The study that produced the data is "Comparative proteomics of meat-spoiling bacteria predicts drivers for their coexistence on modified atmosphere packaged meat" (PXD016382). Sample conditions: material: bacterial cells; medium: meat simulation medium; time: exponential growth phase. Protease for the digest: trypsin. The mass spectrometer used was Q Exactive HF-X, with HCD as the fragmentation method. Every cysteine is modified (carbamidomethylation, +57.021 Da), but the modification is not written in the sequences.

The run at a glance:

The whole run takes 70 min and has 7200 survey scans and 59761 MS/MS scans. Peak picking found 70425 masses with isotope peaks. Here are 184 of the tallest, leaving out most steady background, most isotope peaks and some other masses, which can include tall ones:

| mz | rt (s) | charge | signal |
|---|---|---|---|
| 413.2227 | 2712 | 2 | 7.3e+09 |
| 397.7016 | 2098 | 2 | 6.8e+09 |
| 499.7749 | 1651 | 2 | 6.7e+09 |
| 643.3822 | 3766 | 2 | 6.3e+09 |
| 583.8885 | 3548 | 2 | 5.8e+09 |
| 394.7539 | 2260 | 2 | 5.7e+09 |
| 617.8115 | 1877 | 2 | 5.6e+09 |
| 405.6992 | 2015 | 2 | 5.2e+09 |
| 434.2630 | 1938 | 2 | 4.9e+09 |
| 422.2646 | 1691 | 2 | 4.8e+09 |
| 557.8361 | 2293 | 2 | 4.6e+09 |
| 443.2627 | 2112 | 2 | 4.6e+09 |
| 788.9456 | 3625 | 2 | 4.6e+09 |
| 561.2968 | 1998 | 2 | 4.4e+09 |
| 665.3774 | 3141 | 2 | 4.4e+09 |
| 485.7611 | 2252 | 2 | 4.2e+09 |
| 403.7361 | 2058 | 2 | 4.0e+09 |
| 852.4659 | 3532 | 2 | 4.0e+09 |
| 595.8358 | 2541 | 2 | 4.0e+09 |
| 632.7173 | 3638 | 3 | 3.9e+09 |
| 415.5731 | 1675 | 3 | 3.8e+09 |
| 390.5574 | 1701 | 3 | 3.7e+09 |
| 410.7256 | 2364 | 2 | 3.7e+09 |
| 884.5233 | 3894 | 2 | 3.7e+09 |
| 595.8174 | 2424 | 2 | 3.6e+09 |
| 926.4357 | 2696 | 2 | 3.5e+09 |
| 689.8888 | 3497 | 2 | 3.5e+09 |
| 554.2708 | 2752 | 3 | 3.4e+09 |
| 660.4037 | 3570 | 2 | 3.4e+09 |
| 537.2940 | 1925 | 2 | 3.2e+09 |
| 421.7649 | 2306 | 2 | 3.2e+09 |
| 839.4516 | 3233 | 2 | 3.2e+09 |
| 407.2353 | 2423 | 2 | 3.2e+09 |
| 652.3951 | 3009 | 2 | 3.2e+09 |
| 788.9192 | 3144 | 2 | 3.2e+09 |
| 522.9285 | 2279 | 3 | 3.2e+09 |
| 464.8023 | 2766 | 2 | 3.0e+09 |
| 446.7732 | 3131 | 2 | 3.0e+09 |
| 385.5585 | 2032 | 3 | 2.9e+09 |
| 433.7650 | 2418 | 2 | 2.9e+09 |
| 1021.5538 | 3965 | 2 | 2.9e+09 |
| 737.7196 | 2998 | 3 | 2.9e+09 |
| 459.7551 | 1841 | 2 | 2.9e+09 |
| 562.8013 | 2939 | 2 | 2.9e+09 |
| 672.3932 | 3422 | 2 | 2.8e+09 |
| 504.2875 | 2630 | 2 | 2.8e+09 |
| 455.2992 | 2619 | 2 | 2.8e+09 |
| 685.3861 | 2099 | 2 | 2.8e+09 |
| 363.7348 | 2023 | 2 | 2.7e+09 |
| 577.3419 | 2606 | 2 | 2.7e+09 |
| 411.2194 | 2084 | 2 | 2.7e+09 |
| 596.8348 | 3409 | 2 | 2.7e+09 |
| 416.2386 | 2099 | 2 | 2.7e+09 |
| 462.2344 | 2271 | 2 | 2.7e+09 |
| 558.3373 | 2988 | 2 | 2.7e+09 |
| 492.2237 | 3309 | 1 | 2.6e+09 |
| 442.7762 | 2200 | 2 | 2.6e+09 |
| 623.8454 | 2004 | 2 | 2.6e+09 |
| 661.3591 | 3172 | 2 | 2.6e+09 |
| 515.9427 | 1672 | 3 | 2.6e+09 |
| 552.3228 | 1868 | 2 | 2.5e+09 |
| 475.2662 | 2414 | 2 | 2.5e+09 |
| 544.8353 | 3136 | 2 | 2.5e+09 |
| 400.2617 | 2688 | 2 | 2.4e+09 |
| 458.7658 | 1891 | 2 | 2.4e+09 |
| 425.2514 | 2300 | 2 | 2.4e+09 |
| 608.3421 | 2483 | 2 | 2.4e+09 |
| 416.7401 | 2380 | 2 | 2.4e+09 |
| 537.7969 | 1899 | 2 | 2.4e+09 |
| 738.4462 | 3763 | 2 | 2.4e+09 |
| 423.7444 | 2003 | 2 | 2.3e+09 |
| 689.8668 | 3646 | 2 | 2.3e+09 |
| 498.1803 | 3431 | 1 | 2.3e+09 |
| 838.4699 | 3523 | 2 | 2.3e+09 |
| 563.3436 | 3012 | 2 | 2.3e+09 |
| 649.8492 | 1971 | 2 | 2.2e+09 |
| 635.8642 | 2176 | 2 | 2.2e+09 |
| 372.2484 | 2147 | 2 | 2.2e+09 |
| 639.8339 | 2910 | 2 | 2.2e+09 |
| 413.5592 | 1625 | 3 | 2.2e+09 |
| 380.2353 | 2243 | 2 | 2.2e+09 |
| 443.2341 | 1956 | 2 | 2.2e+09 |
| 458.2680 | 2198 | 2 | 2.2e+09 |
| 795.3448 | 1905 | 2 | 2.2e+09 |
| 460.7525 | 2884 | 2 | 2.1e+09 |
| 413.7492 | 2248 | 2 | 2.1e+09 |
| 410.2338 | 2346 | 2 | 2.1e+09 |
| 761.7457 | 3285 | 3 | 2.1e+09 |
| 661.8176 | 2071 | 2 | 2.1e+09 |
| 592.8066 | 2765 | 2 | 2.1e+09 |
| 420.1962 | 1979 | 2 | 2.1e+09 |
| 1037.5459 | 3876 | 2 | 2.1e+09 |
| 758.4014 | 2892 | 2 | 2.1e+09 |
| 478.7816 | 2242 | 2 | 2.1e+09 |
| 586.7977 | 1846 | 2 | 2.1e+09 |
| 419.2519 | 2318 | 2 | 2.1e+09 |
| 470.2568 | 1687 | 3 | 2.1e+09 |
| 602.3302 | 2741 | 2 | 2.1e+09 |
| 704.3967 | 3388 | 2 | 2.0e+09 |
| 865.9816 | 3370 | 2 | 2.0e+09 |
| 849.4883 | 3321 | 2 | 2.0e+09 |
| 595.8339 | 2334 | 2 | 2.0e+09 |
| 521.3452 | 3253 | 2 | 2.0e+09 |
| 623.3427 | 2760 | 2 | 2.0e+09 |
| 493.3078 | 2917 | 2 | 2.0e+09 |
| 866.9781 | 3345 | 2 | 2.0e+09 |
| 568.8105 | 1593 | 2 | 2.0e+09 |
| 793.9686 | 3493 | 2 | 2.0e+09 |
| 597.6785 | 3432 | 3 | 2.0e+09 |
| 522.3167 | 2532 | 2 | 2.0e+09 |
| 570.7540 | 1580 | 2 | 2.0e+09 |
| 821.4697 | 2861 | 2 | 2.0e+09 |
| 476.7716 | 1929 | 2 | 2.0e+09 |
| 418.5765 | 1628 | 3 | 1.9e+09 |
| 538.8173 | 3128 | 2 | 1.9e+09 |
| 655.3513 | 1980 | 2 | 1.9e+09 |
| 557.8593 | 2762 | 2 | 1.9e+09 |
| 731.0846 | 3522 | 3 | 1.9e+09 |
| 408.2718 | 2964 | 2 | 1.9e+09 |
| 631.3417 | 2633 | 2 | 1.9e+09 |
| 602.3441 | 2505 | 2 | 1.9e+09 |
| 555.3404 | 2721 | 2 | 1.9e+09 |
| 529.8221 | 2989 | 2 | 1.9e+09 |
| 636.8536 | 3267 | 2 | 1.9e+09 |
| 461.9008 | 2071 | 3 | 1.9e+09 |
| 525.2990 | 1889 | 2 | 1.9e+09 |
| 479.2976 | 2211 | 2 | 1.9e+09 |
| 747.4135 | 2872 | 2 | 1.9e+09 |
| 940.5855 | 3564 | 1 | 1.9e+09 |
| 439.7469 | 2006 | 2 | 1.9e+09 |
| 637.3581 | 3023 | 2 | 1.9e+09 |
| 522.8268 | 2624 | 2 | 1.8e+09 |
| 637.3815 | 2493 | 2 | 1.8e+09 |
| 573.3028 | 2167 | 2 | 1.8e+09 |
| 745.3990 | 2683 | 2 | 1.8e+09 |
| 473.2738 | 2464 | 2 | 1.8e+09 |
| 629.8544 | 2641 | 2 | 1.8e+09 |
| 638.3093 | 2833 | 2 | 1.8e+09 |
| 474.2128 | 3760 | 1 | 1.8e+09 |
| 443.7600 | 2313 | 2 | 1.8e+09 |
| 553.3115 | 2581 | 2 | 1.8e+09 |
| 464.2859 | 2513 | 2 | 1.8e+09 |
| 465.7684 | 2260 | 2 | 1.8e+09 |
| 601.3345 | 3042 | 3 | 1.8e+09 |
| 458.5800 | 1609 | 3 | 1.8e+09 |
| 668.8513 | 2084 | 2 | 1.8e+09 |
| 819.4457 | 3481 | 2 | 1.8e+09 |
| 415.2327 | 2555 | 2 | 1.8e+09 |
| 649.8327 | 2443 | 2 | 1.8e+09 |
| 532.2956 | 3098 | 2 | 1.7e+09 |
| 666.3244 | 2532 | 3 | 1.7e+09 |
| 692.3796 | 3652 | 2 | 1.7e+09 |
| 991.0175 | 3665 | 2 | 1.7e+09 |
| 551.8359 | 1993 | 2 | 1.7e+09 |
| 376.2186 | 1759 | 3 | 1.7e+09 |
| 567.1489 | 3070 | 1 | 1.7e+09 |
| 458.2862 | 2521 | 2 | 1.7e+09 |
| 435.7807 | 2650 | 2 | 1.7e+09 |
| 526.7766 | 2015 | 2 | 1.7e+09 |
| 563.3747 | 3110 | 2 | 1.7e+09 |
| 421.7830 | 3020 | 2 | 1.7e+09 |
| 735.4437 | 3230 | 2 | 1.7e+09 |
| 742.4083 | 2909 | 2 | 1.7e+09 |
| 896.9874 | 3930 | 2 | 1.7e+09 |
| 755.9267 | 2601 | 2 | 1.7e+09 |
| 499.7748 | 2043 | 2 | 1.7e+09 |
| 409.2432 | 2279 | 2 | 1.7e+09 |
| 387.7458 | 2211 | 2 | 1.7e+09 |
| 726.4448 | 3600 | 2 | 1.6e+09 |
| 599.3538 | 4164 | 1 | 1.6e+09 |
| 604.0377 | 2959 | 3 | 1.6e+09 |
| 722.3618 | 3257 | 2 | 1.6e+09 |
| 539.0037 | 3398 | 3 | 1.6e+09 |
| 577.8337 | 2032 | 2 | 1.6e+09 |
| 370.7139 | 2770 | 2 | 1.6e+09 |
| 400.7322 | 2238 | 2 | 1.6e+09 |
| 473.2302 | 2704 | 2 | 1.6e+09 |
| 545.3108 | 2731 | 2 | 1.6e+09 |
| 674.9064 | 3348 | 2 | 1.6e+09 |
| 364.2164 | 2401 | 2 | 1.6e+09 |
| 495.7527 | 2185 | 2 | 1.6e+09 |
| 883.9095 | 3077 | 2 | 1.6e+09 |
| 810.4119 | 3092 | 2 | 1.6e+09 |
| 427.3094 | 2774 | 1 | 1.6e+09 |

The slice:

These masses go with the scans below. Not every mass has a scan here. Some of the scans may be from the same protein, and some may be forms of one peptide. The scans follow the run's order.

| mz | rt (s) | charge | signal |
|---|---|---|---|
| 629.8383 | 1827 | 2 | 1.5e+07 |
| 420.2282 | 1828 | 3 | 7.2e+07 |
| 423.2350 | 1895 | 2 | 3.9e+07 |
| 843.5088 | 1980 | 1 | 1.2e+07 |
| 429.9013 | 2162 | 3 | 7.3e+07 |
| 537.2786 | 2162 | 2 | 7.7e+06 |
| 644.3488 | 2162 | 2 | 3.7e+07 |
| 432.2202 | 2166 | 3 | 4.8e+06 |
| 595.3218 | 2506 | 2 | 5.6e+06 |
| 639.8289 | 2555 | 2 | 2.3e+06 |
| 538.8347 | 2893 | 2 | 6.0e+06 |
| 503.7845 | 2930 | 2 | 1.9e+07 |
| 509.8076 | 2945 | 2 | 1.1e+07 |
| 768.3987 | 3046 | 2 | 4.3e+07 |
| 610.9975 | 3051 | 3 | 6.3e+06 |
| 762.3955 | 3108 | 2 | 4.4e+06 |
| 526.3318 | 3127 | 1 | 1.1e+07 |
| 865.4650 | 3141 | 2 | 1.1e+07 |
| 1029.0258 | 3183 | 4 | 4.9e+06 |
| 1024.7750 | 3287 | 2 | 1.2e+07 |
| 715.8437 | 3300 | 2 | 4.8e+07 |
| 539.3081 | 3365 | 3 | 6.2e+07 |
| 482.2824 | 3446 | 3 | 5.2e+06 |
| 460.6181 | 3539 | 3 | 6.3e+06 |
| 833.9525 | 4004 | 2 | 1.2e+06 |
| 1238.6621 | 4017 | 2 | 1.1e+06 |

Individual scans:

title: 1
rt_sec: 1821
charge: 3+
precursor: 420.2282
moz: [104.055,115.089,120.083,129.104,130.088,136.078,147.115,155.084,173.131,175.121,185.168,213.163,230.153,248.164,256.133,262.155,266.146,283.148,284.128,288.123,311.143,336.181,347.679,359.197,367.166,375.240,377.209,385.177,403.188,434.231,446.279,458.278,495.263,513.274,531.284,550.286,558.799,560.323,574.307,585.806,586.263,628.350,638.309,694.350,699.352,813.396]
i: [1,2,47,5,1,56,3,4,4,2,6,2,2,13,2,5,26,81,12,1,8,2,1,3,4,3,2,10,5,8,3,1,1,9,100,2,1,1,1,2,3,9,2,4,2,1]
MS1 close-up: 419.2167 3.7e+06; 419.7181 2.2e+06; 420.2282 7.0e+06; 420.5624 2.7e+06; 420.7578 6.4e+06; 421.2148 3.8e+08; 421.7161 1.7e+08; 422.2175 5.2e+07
Plausible peptides:
  AADRGDLNAISR 90%
Fragment assignments:
- 115.089: a2
- 175.121: y1
- 262.155: y2
- 375.240: y3
- 446.279: y4
- 550.286: y10-NH3^2+
- 558.799: y10^2+
- 560.323: y5
- 585.806: y11-NH3^2+
- 586.263: b6
- 699.352: b7
- 813.396: b8
Probable second peptide in the scan: FYPGETK (2+), giving y1 147.115, y2 248.164, b2 311.143, y3 377.209, y4 434.231, y5 531.284, y6 694.350

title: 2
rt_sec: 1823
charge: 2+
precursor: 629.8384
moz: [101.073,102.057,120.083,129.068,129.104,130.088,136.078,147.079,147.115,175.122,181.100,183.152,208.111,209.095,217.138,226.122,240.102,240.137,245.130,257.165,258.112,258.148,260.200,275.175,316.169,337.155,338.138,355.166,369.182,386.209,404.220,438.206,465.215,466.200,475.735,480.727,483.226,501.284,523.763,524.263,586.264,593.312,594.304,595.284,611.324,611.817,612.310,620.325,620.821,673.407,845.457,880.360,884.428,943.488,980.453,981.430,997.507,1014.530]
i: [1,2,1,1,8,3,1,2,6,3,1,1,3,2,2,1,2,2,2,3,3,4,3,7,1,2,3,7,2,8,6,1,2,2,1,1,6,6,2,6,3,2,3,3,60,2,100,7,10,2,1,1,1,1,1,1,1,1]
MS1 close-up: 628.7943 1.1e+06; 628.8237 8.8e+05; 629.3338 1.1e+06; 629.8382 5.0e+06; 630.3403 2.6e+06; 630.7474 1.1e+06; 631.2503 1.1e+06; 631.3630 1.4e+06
Plausible peptides:
  AADRGDLNAISR 90%
Fragment assignments:
- 175.122: y1
- 240.102: b3-H2O
- 245.130: y2-NH3
- 258.112: b3
- 386.209: y7-NH3^2+
- 501.284: y9^2+
- 586.264: b6
- 620.821: precursor-H2O^2+
- 673.407: y6
- 845.457: y8
- 884.428: b9
- 997.507: b10

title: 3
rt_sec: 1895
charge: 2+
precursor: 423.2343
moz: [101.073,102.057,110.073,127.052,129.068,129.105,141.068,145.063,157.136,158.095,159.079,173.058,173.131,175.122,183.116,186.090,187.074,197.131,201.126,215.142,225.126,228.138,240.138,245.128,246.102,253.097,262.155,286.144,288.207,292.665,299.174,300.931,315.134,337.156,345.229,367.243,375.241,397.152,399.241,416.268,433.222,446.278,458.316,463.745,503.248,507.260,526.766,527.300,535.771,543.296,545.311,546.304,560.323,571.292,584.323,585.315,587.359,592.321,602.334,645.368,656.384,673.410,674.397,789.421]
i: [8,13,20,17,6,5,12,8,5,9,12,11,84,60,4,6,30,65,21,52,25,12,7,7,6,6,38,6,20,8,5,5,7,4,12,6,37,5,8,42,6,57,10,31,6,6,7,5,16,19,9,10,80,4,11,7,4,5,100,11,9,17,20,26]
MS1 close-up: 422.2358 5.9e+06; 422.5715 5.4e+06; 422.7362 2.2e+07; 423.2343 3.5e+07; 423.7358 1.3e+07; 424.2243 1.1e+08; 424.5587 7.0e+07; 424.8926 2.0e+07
Against scan 2, this peptide measures about 413.21 Da lighter. The peaks in common include scan 2's y1 and y6. Shifted by that mass: that scan's b6 to 173.058 (b2 here).
Plausible peptides:
  GDLNAISR 99%
Fragment assignments:
- 145.063: a2
- 158.095: y1-NH3
- 173.058: b2
- 175.122: y1
- 245.128: y2-NH3
- 262.155: y2
- 286.144: b3
- 299.174: internal LNA
- 375.241: y3
- 446.278: y4
- 543.296: y5-NH3
- 560.323: y5
- 656.384: y6-NH3
- 673.410: y6
Probable second peptide in the scan: SLGSHDSEIAVR (3+), giving b2 201.126, y3 345.229, y4 458.316, y5 587.359, y6 674.397, y7 789.421

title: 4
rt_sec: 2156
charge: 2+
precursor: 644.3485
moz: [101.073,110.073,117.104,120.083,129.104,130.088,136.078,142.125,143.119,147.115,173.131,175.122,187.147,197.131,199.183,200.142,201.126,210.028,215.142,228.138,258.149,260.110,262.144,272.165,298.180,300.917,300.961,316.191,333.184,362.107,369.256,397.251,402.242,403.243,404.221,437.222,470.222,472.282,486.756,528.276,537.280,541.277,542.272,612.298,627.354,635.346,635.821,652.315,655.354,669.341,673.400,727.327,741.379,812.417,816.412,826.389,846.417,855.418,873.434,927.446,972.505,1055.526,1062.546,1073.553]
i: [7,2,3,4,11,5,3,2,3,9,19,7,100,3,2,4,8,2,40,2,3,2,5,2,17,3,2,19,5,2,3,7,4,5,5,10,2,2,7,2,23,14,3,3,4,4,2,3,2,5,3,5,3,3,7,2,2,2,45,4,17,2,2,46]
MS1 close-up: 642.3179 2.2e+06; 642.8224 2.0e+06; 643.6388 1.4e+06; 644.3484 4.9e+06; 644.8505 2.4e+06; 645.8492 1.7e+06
Plausible peptides:
  TITVGFQHAADK 99%
Fragment assignments:
- 101.073: Imm-Q
- 110.073: Imm-H
- 120.083: Imm-F
- 129.104: y1-H2O
- 130.088: y1-NH3
- 147.115: y1
- 173.131: internal TV-CO
- 187.147: a2
- 197.131: b2-H2O
- 201.126: internal TV
- 215.142: b2
- 258.149: internal TVG
- 262.144: y2
- 298.180: b3-H2O
- 316.191: b3
- 333.184: y3
- 397.251: b4-H2O
- 404.221: y4
- 437.222: y8^2+
- 470.222: internal GFQH
- 472.282: b5
- 486.756: y9^2+
- 528.276: y10-H2O^2+
- 537.280: y10^2+
- 541.277: y5
- 635.346: precursor-H2O^2+
- 652.315: y6-NH3
- 669.341: y6
- 816.412: y7
- 855.418: y8-H2O
- 873.434: y8
- 972.505: y9
- 1073.553: y10

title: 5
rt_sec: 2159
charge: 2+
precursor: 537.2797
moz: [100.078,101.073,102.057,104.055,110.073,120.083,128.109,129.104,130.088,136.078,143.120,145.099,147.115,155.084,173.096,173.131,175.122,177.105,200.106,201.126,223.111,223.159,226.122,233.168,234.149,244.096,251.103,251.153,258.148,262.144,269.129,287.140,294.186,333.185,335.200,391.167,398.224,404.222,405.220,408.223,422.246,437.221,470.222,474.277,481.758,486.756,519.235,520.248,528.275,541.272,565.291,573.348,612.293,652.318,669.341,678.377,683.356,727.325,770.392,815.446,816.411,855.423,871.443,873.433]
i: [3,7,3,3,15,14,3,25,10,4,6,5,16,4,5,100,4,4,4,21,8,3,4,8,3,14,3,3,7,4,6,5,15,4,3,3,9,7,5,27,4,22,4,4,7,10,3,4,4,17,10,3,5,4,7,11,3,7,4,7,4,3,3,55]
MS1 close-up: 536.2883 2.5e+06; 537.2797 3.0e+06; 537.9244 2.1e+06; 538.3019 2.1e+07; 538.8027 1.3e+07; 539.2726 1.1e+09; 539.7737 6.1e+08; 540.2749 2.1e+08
Compared with scan 4, this peptide measures about 214.14 Da lighter. The two peak together, so the shorter may have broken off the longer in the ion source. Recurring here: scan 4's y2, y3, y4, y6, y7, y8, y8^2+ and y9^2+. Shifted by that mass: scan 4's b5 to 258.148 (b3 here).
Plausible peptides:
  TVGFQHAADK 99%
Fragment assignments:
- 101.073: Imm-Q
- 110.073: Imm-H
- 120.083: Imm-F
- 129.104: y1-H2O
- 130.088: y1-NH3
- 147.115: y1
- 173.131: a2
- 201.126: b2
- 258.148: b3
- 262.144: y2
- 333.185: y3
- 404.222: y4
- 405.220: b4
- 437.221: y8^2+
- 470.222: internal GFQH
- 486.756: y9^2+
- 528.275: precursor-H2O^2+
- 669.341: y6
- 816.411: y7
- 855.423: y8-H2O
- 873.433: y8

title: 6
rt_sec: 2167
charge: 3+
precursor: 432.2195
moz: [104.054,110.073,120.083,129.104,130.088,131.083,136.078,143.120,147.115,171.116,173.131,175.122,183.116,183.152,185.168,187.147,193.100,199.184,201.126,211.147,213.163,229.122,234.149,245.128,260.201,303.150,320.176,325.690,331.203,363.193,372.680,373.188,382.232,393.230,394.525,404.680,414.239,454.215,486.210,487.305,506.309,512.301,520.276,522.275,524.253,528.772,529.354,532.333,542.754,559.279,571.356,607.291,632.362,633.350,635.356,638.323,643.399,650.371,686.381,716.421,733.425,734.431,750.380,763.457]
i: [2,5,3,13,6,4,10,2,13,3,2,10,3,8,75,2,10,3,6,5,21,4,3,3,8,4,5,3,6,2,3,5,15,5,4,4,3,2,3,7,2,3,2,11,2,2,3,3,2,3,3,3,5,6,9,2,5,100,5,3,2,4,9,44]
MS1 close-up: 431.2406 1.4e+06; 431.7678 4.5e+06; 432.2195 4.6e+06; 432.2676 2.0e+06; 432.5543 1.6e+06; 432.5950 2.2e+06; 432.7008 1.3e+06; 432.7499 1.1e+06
Plausible peptides:
  LPLYHM[Oxidation]DAYR 90%
Fragment assignments:
- 104.054: Imm-M
- 110.073: Imm-H
- 136.078: Imm-Y
- 175.122: y1
- 183.152: a2
- 211.147: b2
- 320.176: y2-H2O
- 372.680: y6-CH4SO^2+
- 394.525: y9^3+
- 404.680: y6^2+
- 454.215: y7-CH4SO^2+
- 486.210: y7^2+
- 524.253: y4
- 542.754: y8^2+
- 607.291: y5-CH4SO

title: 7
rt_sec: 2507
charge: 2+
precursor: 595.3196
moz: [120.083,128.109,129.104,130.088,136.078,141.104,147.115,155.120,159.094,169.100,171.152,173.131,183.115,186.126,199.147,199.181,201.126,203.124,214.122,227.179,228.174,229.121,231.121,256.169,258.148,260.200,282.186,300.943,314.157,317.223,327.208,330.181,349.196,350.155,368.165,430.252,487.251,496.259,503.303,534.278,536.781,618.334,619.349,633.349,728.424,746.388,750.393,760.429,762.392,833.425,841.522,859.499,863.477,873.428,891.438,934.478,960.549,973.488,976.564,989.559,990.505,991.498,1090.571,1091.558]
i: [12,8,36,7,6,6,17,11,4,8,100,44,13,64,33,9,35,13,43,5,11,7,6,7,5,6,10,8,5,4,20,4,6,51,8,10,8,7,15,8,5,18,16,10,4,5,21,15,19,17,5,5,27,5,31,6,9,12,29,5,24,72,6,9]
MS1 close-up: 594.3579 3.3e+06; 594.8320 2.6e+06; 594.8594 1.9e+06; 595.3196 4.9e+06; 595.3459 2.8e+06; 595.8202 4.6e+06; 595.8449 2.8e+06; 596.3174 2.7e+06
Plausible peptides:
  VVGTSQN[Deamidated]GWLK 99%
Fragment assignments:
- 129.104: y1-H2O
- 130.088: y1-NH3
- 147.115: y1
- 159.094: Imm-W
- 171.152: a2
- 199.147: b2
- 228.174: a3
- 256.169: b3
- 258.148: internal VGT
- 260.200: y2
- 487.251: y9-H2O^2+
- 496.259: y9^2+
- 503.303: y4
- 536.781: y10-H2O^2+
- 618.334: y5
- 746.388: y6
- 833.425: y7
- 934.478: y8
- 973.488: y9-H2O
- 991.498: y9
- 1090.571: y10

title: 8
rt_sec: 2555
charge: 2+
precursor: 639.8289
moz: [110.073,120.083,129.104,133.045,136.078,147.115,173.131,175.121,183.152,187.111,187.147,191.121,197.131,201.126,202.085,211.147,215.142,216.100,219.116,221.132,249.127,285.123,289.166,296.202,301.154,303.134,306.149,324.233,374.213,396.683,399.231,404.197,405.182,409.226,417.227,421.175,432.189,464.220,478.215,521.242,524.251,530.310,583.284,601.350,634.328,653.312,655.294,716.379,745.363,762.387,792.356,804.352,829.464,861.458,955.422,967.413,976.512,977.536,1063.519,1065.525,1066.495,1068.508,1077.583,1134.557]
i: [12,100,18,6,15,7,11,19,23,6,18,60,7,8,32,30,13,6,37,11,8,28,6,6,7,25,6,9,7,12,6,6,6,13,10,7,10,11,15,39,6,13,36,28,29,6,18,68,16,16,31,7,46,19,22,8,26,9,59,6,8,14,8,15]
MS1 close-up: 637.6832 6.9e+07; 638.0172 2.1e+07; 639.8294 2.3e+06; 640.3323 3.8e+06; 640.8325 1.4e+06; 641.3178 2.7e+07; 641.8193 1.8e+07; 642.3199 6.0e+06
Compared with scan 6, the neutral mass is about 15.99 Da lighter. Shared peaks include scan 6's b2, y1 and y4. Moved by the same mass, divided by the ion's charge: that scan's y6^2+ to 396.683, y7^2+ to 478.215.
Plausible peptides:
  LPLYHMDAYR 99%
Fragment assignments:
- 110.073: Imm-H
- 136.078: Imm-Y
- 175.121: y1
- 183.152: a2
- 211.147: b2
- 324.233: b3
- 374.213: internal PLY
- 396.683: y6^2+
- 409.226: y3
- 478.215: y7^2+
- 524.251: y4
- 583.284: y9^2+
- 655.294: y5
- 792.356: y6
- 955.422: y7
- 1068.508: y8

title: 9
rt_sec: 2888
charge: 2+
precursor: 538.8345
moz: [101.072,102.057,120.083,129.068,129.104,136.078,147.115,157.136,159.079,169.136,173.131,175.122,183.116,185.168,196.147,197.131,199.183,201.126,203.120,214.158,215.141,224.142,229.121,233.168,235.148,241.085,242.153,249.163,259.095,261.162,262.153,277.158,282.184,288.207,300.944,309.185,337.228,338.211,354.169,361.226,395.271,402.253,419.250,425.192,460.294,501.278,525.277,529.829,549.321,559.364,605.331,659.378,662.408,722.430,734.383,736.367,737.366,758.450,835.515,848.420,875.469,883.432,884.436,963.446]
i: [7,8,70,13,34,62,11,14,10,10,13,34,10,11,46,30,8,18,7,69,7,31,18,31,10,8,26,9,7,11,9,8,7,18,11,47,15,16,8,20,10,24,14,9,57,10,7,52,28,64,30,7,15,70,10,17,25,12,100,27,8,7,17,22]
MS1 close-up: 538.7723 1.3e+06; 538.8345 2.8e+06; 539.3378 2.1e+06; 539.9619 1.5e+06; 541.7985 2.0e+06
Plausible peptides:
  QILYVVVSR 99%
Fragment assignments:
- 101.072: a1
- 136.078: Imm-Y
- 175.122: y1
- 214.158: a2
- 224.142: b2-H2O
- 242.153: b2
- 249.163: internal LY-CO
- 262.153: y2
- 277.158: internal LY
- 337.228: b3-H2O
- 338.211: b3-NH3
- 361.226: y3
- 460.294: y4
- 501.278: b4-NH3
- 529.829: precursor-H2O^2+
- 559.364: y5
- 722.430: y6
- 835.515: y7

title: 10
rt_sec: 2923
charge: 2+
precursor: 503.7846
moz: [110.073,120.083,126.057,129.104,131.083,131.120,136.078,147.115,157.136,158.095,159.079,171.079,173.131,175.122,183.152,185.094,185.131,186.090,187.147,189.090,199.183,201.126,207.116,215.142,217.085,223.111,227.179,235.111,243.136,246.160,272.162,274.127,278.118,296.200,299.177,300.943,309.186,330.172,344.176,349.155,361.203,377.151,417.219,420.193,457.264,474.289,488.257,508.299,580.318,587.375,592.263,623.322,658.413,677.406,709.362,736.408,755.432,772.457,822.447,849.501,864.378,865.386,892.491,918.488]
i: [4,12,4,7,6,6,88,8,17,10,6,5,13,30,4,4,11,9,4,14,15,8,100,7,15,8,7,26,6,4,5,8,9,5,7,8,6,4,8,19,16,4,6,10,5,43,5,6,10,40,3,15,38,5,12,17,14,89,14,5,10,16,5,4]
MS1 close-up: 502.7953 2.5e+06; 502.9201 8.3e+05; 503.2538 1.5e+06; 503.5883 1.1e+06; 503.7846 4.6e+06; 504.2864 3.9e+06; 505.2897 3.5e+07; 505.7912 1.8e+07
Plausible peptides:
  AYNAILWR 99%
Fragment assignments:
- 136.078: Imm-Y
- 157.136: internal AI-CO
- 158.095: y1-NH3
- 175.122: y1
- 185.131: internal AI
- 186.090: internal NA
- 199.183: internal IL-CO
- 207.116: a2
- 227.179: internal IL
- 235.111: b2
- 278.118: internal YN
- 299.177: internal NAI
- 344.176: y2-NH3
- 349.155: b3
- 361.203: y2
- 420.193: b4
- 457.264: y3-NH3
- 474.289: y3
- 587.375: y4
- 658.413: y5
- 755.432: y6-NH3
- 772.457: y6
- 918.488: y7-NH3

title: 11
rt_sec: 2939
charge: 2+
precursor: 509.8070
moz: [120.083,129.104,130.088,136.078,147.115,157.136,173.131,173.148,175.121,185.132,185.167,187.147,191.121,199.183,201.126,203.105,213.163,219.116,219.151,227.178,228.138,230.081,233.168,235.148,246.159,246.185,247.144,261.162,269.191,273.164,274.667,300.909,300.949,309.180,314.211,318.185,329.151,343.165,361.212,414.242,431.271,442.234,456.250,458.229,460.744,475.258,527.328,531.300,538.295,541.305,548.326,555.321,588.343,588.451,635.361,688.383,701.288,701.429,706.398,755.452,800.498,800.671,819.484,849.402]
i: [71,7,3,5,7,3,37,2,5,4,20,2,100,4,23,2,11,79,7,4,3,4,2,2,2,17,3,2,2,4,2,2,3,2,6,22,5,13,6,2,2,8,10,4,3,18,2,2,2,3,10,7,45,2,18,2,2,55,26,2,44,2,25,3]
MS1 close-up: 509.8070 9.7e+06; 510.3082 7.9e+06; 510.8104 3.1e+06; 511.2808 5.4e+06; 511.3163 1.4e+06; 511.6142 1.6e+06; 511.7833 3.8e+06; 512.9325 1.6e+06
Plausible peptides:
  AFVIINDVK 99%
Fragment assignments:
- 120.083: Imm-F
- 129.104: y1-H2O
- 130.088: y1-NH3
- 147.115: y1
- 185.167: internal VI-CO
- 191.121: a2
- 199.183: internal II-CO
- 213.163: internal VI
- 219.116: b2
- 227.178: internal II
- 228.138: internal IN
- 230.081: internal ND
- 246.185: y2
- 318.185: b3
- 329.151: internal NDV
- 343.165: internal IND
- 361.212: y3
- 431.271: b4
- 442.234: internal INDV
- 456.250: internal IIND
- 458.229: y4-NH3
- 475.258: y4
- 588.343: y5
- 701.429: y6
- 800.498: y7
Probable second peptide in the scan: SLLASPYLR (2+), giving y1 175.121, b2 201.126, b3 314.211, y4 548.326, y5 635.361, y6 706.398, y7 819.484

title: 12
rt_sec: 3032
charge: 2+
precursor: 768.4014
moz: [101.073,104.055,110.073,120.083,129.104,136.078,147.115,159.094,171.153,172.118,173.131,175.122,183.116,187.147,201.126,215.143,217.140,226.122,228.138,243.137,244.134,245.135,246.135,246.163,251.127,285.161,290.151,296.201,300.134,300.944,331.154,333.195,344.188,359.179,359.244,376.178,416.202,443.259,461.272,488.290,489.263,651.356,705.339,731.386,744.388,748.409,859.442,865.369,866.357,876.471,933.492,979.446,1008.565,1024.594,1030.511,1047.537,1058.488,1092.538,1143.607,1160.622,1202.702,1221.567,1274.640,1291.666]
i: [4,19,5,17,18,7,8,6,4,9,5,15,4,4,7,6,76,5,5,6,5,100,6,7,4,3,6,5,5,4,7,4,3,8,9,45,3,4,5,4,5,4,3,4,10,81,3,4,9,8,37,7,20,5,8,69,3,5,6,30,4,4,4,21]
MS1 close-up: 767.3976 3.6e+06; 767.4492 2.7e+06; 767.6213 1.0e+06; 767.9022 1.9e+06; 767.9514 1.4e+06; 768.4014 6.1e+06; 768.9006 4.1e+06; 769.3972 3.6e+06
Plausible peptides:
  MLMINGQPYEIAR 99%
Fragment assignments:
- 101.073: Imm-Q
- 104.055: Imm-M
- 136.078: Imm-Y
- 175.122: y1
- 215.143: internal EI-CO
- 217.140: a2
- 226.122: internal QP
- 228.138: internal IN
- 243.137: internal EI
- 245.135: b2
- 285.161: internal ING
- 300.134: internal NGQ
- 359.179: internal MIN
- 359.244: y3
- 376.178: b3
- 416.202: internal MING
- 488.290: y4
- 489.263: b4
- 651.356: y5
- 731.386: y6-NH3
- 748.409: y6
- 859.442: y7-NH3
- 876.471: y7
- 933.492: y8
- 1030.511: y9-NH3
- 1047.537: y9
- 1160.622: y10
- 1274.640: y11-NH3
- 1291.666: y11

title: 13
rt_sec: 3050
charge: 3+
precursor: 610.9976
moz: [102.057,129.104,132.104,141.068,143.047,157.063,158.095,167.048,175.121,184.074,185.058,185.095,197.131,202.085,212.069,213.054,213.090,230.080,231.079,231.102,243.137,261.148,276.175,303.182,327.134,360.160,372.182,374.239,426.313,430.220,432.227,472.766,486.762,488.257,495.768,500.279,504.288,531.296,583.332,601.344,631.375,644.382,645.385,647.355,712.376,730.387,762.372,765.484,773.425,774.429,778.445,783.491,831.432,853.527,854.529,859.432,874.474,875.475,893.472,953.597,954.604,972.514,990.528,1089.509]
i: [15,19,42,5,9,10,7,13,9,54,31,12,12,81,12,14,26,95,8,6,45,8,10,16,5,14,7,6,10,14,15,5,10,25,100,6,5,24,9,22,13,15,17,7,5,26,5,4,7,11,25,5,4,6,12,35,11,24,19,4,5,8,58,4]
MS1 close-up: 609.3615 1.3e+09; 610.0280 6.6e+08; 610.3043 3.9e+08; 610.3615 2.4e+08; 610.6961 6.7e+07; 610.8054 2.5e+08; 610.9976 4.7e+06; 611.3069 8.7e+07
Plausible peptides:
  ETMKQQIRDGLLDQR 60%
Fragment assignments:
- 102.057: a1
- 158.095: y1-NH3
- 175.121: y1
- 213.090: b2-H2O
- 231.102: b2
- 303.182: y2
- 430.220: b7^2+
- 486.762: y8^2+
- 531.296: y4
- 644.382: y5
- 859.432: b7
- 972.514: y8
Probable second peptide in the scan: NDPDFKLEEI (2+), giving y1 132.104, b2 230.080, y2 261.148, b3 327.134, y5 631.375, y6 778.445, y7 893.472, y8 990.528

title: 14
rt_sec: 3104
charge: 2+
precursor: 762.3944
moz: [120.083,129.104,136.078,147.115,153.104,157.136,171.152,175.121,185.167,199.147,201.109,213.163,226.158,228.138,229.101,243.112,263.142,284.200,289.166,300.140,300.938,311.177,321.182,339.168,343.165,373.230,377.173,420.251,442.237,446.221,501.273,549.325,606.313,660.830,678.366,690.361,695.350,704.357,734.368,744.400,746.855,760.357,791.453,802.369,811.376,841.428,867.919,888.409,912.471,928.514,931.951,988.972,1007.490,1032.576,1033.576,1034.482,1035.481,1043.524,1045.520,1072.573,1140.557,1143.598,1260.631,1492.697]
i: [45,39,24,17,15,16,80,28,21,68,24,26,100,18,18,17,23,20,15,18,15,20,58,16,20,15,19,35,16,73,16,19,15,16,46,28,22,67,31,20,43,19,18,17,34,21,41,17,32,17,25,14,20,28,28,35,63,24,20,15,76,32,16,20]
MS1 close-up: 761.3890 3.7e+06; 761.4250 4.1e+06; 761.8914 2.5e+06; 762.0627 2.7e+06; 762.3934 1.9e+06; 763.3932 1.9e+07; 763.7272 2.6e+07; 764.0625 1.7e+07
Plausible peptides: not identified

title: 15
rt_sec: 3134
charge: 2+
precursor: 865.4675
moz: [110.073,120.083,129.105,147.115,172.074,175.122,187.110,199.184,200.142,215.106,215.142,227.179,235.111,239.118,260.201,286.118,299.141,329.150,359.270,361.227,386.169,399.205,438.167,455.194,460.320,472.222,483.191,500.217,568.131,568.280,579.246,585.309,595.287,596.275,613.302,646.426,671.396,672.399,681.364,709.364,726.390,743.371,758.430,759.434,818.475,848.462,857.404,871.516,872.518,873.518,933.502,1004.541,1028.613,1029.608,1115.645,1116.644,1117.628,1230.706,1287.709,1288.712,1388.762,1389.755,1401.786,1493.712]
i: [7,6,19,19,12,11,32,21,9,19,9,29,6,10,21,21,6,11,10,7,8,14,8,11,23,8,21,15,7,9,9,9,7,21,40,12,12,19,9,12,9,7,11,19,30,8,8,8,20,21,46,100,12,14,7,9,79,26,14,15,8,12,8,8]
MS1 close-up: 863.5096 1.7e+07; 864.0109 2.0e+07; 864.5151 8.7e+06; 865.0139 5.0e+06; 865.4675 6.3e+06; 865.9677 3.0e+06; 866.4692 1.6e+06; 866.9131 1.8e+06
Plausible peptides:
  DVNGNLLADGDSVTVIK 99%
Fragment assignments:
- 129.105: y1-H2O
- 147.115: y1
- 172.074: internal NG
- 187.110: a2
- 199.184: internal LL-CO
- 215.106: b2
- 227.179: internal LL
- 260.201: y2
- 286.118: internal NGN
- 329.150: b3
- 359.270: y3
- 386.169: b4
- 399.205: internal NGNL
- 460.320: y4
- 472.222: a5
- 483.191: b5-NH3
- 500.217: b5
- 585.309: a6
- 595.287: b6-H2O
- 596.275: b6-NH3
- 613.302: b6
- 646.426: y6
- 709.364: b7-NH3
- 726.390: b7
- 818.475: y8
- 933.502: y9
- 1004.541: y10
- 1117.628: y11
- 1230.706: y12
- 1401.786: y14

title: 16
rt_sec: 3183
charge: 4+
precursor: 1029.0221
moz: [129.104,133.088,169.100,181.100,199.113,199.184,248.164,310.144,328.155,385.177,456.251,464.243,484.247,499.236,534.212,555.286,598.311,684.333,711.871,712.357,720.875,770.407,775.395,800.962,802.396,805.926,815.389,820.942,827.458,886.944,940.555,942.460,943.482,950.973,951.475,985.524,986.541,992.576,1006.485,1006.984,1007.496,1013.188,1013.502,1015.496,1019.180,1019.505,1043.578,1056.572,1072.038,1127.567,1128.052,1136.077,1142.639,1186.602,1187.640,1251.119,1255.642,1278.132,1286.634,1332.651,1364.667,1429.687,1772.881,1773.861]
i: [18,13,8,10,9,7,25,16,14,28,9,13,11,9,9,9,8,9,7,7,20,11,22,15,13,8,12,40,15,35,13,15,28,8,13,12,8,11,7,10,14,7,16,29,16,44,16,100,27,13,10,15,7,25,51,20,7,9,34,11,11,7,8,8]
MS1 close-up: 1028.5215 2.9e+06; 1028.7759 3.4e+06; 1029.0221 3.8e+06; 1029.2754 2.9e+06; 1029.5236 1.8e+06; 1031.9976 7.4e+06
Plausible peptides:
  KLPMSM[Oxidation]APALPTEGVAETQLEQPTEITSHSVEEVTDTK picked at isotope +2 55%
  KLPM[Oxidation]SMAPALPTEGVAETQLEQPTEITSHSVEEVTDTK picked at isotope +2 35%
The site of the modification is ambiguous.
Fragment assignments (best match):
- 129.104: y1-H2O
- 169.100: internal AP
- 248.164: y2
- 310.144: internal PTE-H2O
- 328.155: internal PTE
- 385.177: internal PTEG
- 464.243: y4
- 484.247: internal PTEGV
- 534.212: internal PMSM[Oxidation]A
- 555.286: internal PTEGVA
- 711.871: b14-H2O^2+
- 712.357: b14-NH3^2+
- 720.875: b14^2+
- 770.407: b15^2+
- 775.395: b7
- 805.926: b16^2+
- 886.944: y16^2+
- 942.460: y17-NH3^2+
- 943.482: b9
- 950.973: y17^2+
- 951.475: y17^2+ isotope
- 992.576: b10-CH4SO
- 1006.485: y18-H2O^2+
- 1006.984: y18-NH3^2+
- 1007.496: y9
- 1015.496: y18^2+
- 1019.180: y28^3+
- 1056.572: b10
- 1072.038: y19^2+
- 1136.077: y20^2+
- 1186.602: y21^2+
- 1251.119: y22^2+
- 1278.132: y23-NH3^2+
- 1286.634: y23^2+
- 1332.651: y12
- 1772.881: y16

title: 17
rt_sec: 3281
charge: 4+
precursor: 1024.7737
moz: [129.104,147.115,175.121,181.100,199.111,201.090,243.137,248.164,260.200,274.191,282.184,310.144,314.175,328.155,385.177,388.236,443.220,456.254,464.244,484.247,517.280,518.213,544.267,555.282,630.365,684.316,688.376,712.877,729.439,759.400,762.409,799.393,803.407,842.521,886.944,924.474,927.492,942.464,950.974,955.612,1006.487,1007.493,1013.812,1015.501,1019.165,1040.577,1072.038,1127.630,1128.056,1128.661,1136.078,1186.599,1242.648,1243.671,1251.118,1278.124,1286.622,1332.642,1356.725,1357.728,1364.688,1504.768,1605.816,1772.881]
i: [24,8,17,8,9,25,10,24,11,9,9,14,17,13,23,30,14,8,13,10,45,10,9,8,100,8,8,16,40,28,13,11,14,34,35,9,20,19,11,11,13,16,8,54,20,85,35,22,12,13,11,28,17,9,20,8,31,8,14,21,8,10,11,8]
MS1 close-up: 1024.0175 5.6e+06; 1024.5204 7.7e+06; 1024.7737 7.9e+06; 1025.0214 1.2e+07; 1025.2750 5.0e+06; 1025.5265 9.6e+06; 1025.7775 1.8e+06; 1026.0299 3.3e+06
Plausible peptides:
  KLPMSMAPALPTEGVAETQLEQPTEITSHSVEEVTDTK picked at isotope +1 90%
Fragment assignments:
- 129.104: y1-H2O
- 147.115: y1
- 181.100: internal PT-H2O
- 199.111: internal PT
- 201.090: internal AE
- 243.137: internal LE
- 248.164: y2
- 282.184: internal PAL
- 310.144: internal PTE-H2O
- 328.155: internal PTE
- 385.177: internal PTEG
- 464.244: y4
- 484.247: internal PTEGV
- 555.282: internal PTEGVA
- 712.877: b14^2+
- 759.400: b7
- 762.409: b15^2+
- 886.944: y16^2+
- 927.492: b9
- 942.464: y17-NH3^2+
- 950.974: y17^2+
- 1006.487: y18-H2O^2+
- 1007.493: y9
- 1015.501: y18^2+
- 1019.165: y28^3+
- 1040.577: b10
- 1072.038: y19^2+
- 1136.078: y20^2+
- 1186.599: y21^2+
- 1251.118: y22^2+
- 1278.124: y23-NH3^2+
- 1286.622: y23^2+
- 1332.642: y12
- 1364.688: y25^2+
- 1772.881: y16

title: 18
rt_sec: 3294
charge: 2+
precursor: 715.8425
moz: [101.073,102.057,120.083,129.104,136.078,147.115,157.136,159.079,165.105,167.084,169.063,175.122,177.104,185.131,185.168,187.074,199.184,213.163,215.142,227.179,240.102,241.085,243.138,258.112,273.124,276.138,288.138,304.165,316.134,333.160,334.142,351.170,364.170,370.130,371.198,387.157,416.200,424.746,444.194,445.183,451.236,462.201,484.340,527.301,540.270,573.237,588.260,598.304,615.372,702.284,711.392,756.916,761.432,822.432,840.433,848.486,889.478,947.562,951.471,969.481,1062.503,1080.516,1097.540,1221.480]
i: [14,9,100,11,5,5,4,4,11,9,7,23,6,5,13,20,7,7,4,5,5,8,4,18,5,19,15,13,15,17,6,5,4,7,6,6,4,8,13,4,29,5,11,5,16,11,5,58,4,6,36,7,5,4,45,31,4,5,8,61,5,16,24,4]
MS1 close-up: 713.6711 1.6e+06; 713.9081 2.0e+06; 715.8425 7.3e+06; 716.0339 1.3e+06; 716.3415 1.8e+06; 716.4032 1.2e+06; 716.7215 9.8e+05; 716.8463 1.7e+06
Plausible peptides:
  EGFQEEIFFER 99%
Fragment assignments:
- 101.073: Imm-Q
- 102.057: a1
- 120.083: Imm-F
- 159.079: a2
- 169.063: b2-H2O
- 175.122: y1
- 187.074: b2
- 215.142: internal EI-CO
- 240.102: internal QE-H2O
- 243.138: internal EI
- 258.112: internal QE
- 276.138: internal FQ
- 304.165: y2
- 316.134: b3-H2O
- 333.160: internal GFQ
- 334.142: b3
- 387.157: internal QEE
- 444.194: b4-H2O
- 445.183: b4-NH3
- 451.236: y3
- 462.201: b4
- 540.270: y8-H2O^2+
- 573.237: b5-H2O
- 598.304: y4
- 702.284: b6-H2O
- 711.392: y5
- 822.432: y6-H2O
- 840.433: y6
- 951.471: y7-H2O
- 969.481: y7
- 1080.516: y8-NH3
- 1097.540: y8

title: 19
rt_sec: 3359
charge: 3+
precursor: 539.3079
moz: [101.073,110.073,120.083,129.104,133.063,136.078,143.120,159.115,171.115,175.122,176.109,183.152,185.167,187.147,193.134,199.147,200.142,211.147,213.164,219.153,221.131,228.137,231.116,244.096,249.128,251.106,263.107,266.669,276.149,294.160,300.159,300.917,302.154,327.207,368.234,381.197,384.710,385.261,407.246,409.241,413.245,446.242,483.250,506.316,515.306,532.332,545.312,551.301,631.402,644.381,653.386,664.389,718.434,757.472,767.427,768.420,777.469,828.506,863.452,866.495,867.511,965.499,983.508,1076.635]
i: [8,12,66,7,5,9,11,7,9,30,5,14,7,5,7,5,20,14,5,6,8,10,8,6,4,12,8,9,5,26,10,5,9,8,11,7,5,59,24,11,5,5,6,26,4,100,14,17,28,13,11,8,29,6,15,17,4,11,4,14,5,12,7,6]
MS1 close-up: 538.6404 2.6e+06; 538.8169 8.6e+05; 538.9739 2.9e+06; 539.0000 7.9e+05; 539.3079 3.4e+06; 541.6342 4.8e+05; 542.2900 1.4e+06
Plausible peptides: unassigned

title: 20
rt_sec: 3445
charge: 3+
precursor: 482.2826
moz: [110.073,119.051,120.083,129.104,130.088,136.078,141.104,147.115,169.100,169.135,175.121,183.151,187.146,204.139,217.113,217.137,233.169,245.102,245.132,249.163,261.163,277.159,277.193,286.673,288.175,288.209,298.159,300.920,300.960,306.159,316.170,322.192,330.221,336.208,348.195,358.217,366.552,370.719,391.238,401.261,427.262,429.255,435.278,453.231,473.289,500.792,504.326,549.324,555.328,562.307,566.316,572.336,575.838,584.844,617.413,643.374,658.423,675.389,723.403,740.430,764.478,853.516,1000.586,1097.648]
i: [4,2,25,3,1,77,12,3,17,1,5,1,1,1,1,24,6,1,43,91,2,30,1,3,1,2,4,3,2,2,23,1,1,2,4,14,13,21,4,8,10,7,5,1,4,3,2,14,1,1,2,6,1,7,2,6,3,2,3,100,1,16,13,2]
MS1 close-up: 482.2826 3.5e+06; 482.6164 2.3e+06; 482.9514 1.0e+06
Plausible peptides:
  YIAPFLPAHFLR 99%
Fragment assignments:
- 110.073: Imm-H
- 120.083: Imm-F
- 136.078: Imm-Y
- 141.104: internal AP-CO
- 169.100: internal AP
- 175.121: y1
- 217.137: internal PF-CO
- 233.169: internal FL-CO
- 245.132: internal PF
- 249.163: a2
- 261.163: internal FL
- 277.159: b2
- 286.673: y4^2+
- 288.209: y2
- 306.159: internal PAH
- 316.170: internal APF
- 322.192: y5^2+
- 348.195: b3
- 358.217: internal PFL
- 366.552: y9^3+
- 370.719: y6^2+
- 427.262: y7^2+
- 429.255: internal IAPF
- 435.278: y3
- 453.231: internal PAHF
- 500.792: y8^2+
- 549.324: y9^2+
- 566.316: internal PAHFL
- 572.336: y4
- 584.844: y10^2+
- 643.374: y5
- 723.403: y6-NH3
- 740.430: y6
- 853.516: y7
- 1000.586: y8
- 1097.648: y9

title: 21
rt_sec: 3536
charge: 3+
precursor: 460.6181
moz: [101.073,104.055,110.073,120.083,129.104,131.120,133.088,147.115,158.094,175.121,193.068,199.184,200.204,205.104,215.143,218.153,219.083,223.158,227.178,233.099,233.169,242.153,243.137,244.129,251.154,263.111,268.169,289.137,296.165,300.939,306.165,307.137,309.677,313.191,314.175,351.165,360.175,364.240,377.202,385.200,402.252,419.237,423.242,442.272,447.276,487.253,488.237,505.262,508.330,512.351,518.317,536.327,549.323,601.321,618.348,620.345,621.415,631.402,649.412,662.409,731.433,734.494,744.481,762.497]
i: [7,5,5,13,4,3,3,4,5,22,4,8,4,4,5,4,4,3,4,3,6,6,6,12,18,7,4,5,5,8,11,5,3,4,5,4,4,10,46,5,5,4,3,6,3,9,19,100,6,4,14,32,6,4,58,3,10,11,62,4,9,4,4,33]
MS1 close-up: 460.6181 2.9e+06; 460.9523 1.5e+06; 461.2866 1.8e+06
Plausible peptides:
  LHLTALLLQAMR 99%
Fragment assignments:
- 101.073: Imm-Q
- 104.055: Imm-M
- 110.073: Imm-H
- 158.094: y1-NH3
- 175.121: y1
- 199.184: internal LL-CO
- 215.143: internal LT
- 223.158: a2
- 227.178: internal LL
- 242.153: internal LQ
- 251.154: b2
- 289.137: y2-NH3
- 306.165: y2
- 309.677: y5^2+
- 313.191: internal LQA
- 360.175: y3-NH3
- 364.240: b3
- 377.202: y3
- 423.242: internal HLTA
- 447.276: b4-H2O
- 487.253: y4-H2O
- 488.237: y4-NH3
- 505.262: y4
- 508.330: a5
- 518.317: b5-H2O
- 536.327: b5
- 601.321: y5-NH3
- 618.348: y5
- 621.415: a6
- 631.402: b6-H2O
- 649.412: b6
- 731.433: y6
- 744.481: b7-H2O
- 762.497: b7

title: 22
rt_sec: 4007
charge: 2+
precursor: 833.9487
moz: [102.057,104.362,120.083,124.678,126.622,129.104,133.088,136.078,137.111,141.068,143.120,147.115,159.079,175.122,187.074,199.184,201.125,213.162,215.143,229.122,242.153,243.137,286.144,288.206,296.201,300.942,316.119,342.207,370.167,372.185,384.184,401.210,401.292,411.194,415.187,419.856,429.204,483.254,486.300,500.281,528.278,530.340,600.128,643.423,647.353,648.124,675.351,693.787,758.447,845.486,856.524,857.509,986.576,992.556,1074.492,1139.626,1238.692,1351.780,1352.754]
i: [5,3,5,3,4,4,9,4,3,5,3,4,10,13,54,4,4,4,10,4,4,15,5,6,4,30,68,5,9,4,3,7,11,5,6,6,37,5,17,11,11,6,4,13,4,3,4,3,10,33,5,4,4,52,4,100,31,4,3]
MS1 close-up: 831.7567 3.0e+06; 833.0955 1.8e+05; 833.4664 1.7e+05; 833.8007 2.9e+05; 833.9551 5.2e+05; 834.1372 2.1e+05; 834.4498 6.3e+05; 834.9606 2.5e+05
Plausible peptides:
  GEELVFFSDIELLR 99%
Fragment assignments:
- 102.057: Imm-E
- 120.083: Imm-F
- 159.079: a2
- 175.122: y1
- 187.074: b2
- 201.125: internal DI-CO
- 213.162: internal LV
- 215.143: internal EL-CO
- 229.122: internal DI
- 243.137: internal EL
- 288.206: y2
- 316.119: b3
- 342.207: internal ELV
- 372.185: internal EEL
- 401.210: a4
- 401.292: y3
- 411.194: b4-H2O
- 429.204: b4
- 500.281: a5
- 528.278: b5
- 530.340: y4
- 643.423: y5
- 647.353: a6
- 675.351: b6
- 758.447: y6
- 845.486: y7
- 992.556: y8
- 1139.626: y9
- 1238.692: y10
- 1351.780: y11

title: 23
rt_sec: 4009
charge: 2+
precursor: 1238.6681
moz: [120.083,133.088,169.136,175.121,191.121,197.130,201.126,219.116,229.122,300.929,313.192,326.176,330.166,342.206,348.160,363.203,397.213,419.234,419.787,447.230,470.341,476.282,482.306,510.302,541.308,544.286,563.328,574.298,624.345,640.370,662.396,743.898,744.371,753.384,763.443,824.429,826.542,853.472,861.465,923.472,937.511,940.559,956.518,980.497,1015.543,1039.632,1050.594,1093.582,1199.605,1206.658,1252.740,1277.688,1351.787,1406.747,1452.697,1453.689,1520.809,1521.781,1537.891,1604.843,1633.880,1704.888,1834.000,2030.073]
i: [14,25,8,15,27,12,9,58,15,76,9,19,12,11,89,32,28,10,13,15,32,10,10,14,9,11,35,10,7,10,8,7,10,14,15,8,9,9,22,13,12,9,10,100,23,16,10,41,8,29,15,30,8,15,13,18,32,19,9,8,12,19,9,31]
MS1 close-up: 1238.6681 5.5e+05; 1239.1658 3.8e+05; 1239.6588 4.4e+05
Plausible peptides:
  AFEVPVEAINEALLGCTVSISTR 90%
Fragment assignments:
- 120.083: Imm-F
- 169.136: internal VP-CO
- 175.121: y1
- 191.121: a2
- 197.130: internal VP
- 201.126: internal TV
- 219.116: b2
- 229.122: internal EV
- 326.176: internal EVP
- 348.160: b3
- 363.203: y3
- 397.213: internal PVEA
- 419.234: a4
- 447.230: b4
- 476.282: y4
- 544.286: b5
- 563.328: y5
- 624.345: internal PVEAIN
- 662.396: y6
- 763.443: y7
- 923.472: y8
- 956.518: b9
- 980.497: y9
- 1015.543: y19^2+
- 1093.582: y10
- 1199.605: b11
- 1206.658: y11
- 1277.688: y12
- 1406.747: y13
- 1520.809: y14
- 1633.880: y15
- 2030.073: y19

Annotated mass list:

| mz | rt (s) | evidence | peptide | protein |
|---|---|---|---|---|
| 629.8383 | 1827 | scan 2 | AADRGDLNAISR | levF |
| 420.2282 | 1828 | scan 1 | AADRGDLNAISR | levF |
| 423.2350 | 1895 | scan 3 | GDLNAISR | levF |
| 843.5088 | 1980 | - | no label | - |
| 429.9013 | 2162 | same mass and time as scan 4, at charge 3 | TITVGFQHAADK | levF |
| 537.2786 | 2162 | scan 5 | TVGFQHAADK | levF |
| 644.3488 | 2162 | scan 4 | TITVGFQHAADK | levF |
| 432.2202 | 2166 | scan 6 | LPLYHM[Oxidation]DAYR | tsaE |
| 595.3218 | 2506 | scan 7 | VVGTSQN[Deamidated]GWLK | Lysozyme (A0A1D2L7R0) |
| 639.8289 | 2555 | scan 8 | LPLYHMDAYR | tsaE |
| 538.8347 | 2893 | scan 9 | QILYVVVSR | yxkD |
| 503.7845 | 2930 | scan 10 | AYNAILWR | Lysozyme (A0A1D2L7R0) |
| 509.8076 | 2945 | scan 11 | AFVIINDVK | yxkD |
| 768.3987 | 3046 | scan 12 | MLMINGQPYEIAR | DUF1027 domain-containing protein (A0A1D2LL36) |
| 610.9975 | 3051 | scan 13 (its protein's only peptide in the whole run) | ETMKQQIRDGLLDQR (uncertain) | hslU, if the peptide is right (rests on one peptide) |
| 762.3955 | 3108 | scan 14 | no label | - |
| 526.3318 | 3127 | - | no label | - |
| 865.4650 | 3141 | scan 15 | DVNGNLLADGDSVTVIK | phnA |
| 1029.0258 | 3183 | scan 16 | KLPMSM[Oxidation]APALPTEGVAETQLEQPTEITSHSVEEVTDTK picked at isotope +2 (site uncertain) | DUF1027 domain-containing protein (A0A1D2LL36) |
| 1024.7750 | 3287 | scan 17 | KLPMSMAPALPTEGVAETQLEQPTEITSHSVEEVTDTK picked at isotope +1 | DUF1027 domain-containing protein (A0A1D2LL36) |
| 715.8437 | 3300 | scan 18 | EGFQEEIFFER | DUF1027 domain-containing protein (A0A1D2LL36) |
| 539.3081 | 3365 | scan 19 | no label | - |
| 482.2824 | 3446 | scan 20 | YIAPFLPAHFLR | tsaE |
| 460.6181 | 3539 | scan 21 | LHLTALLLQAMR | levF |
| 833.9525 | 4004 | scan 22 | GEELVFFSDIELLR | Uncharacterized protein (A0A2X0QK91) |
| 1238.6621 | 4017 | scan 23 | AFEVPVEAINEALLGCTVSISTR | Uncharacterized protein (A0A2X0QK91) |

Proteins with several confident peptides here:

- Scans 1, 2, 3, 4, 5 and 21: 5 peptides of PTS mannose/fructose/sorbose transporter subunit IIC (levF, A0A1D2KXC6). These scans cover residues 115-150 of its 271 residues.
- Scans 6, 8 and 20: 2 peptides of tRNA threonylcarbamoyladenosine biosynthesis protein TsaE (tsaE, A0A1D2K4Q0). These scans cover residues 71-80 and 107-118 of its 151 residues.
- Scans 7 and 10: 2 peptides of Lysozyme (CNY62_01420, A0A1D2L7R0). These scans cover residues 145-152 and 250-260 of its 279 residues.
- Scans 9 and 11: 2 peptides of Efflux transporter (yxkD, A0A1D2KND6). These scans cover residues 234-242 and 259-267 of its 280 residues.
- Scans 12, 16, 17 and 18: 3 peptides of DUF1027 domain-containing protein (BTBSAS_10106, A0A1D2LL36). These scans cover residues 1-13, 17-27 and 88-125 of its 135 residues.
- Scans 22 and 23: 2 peptides of Uncharacterized protein (BTBSAS_310002, A0A2X0QK91). These scans cover residues 9-45 of its 58 residues.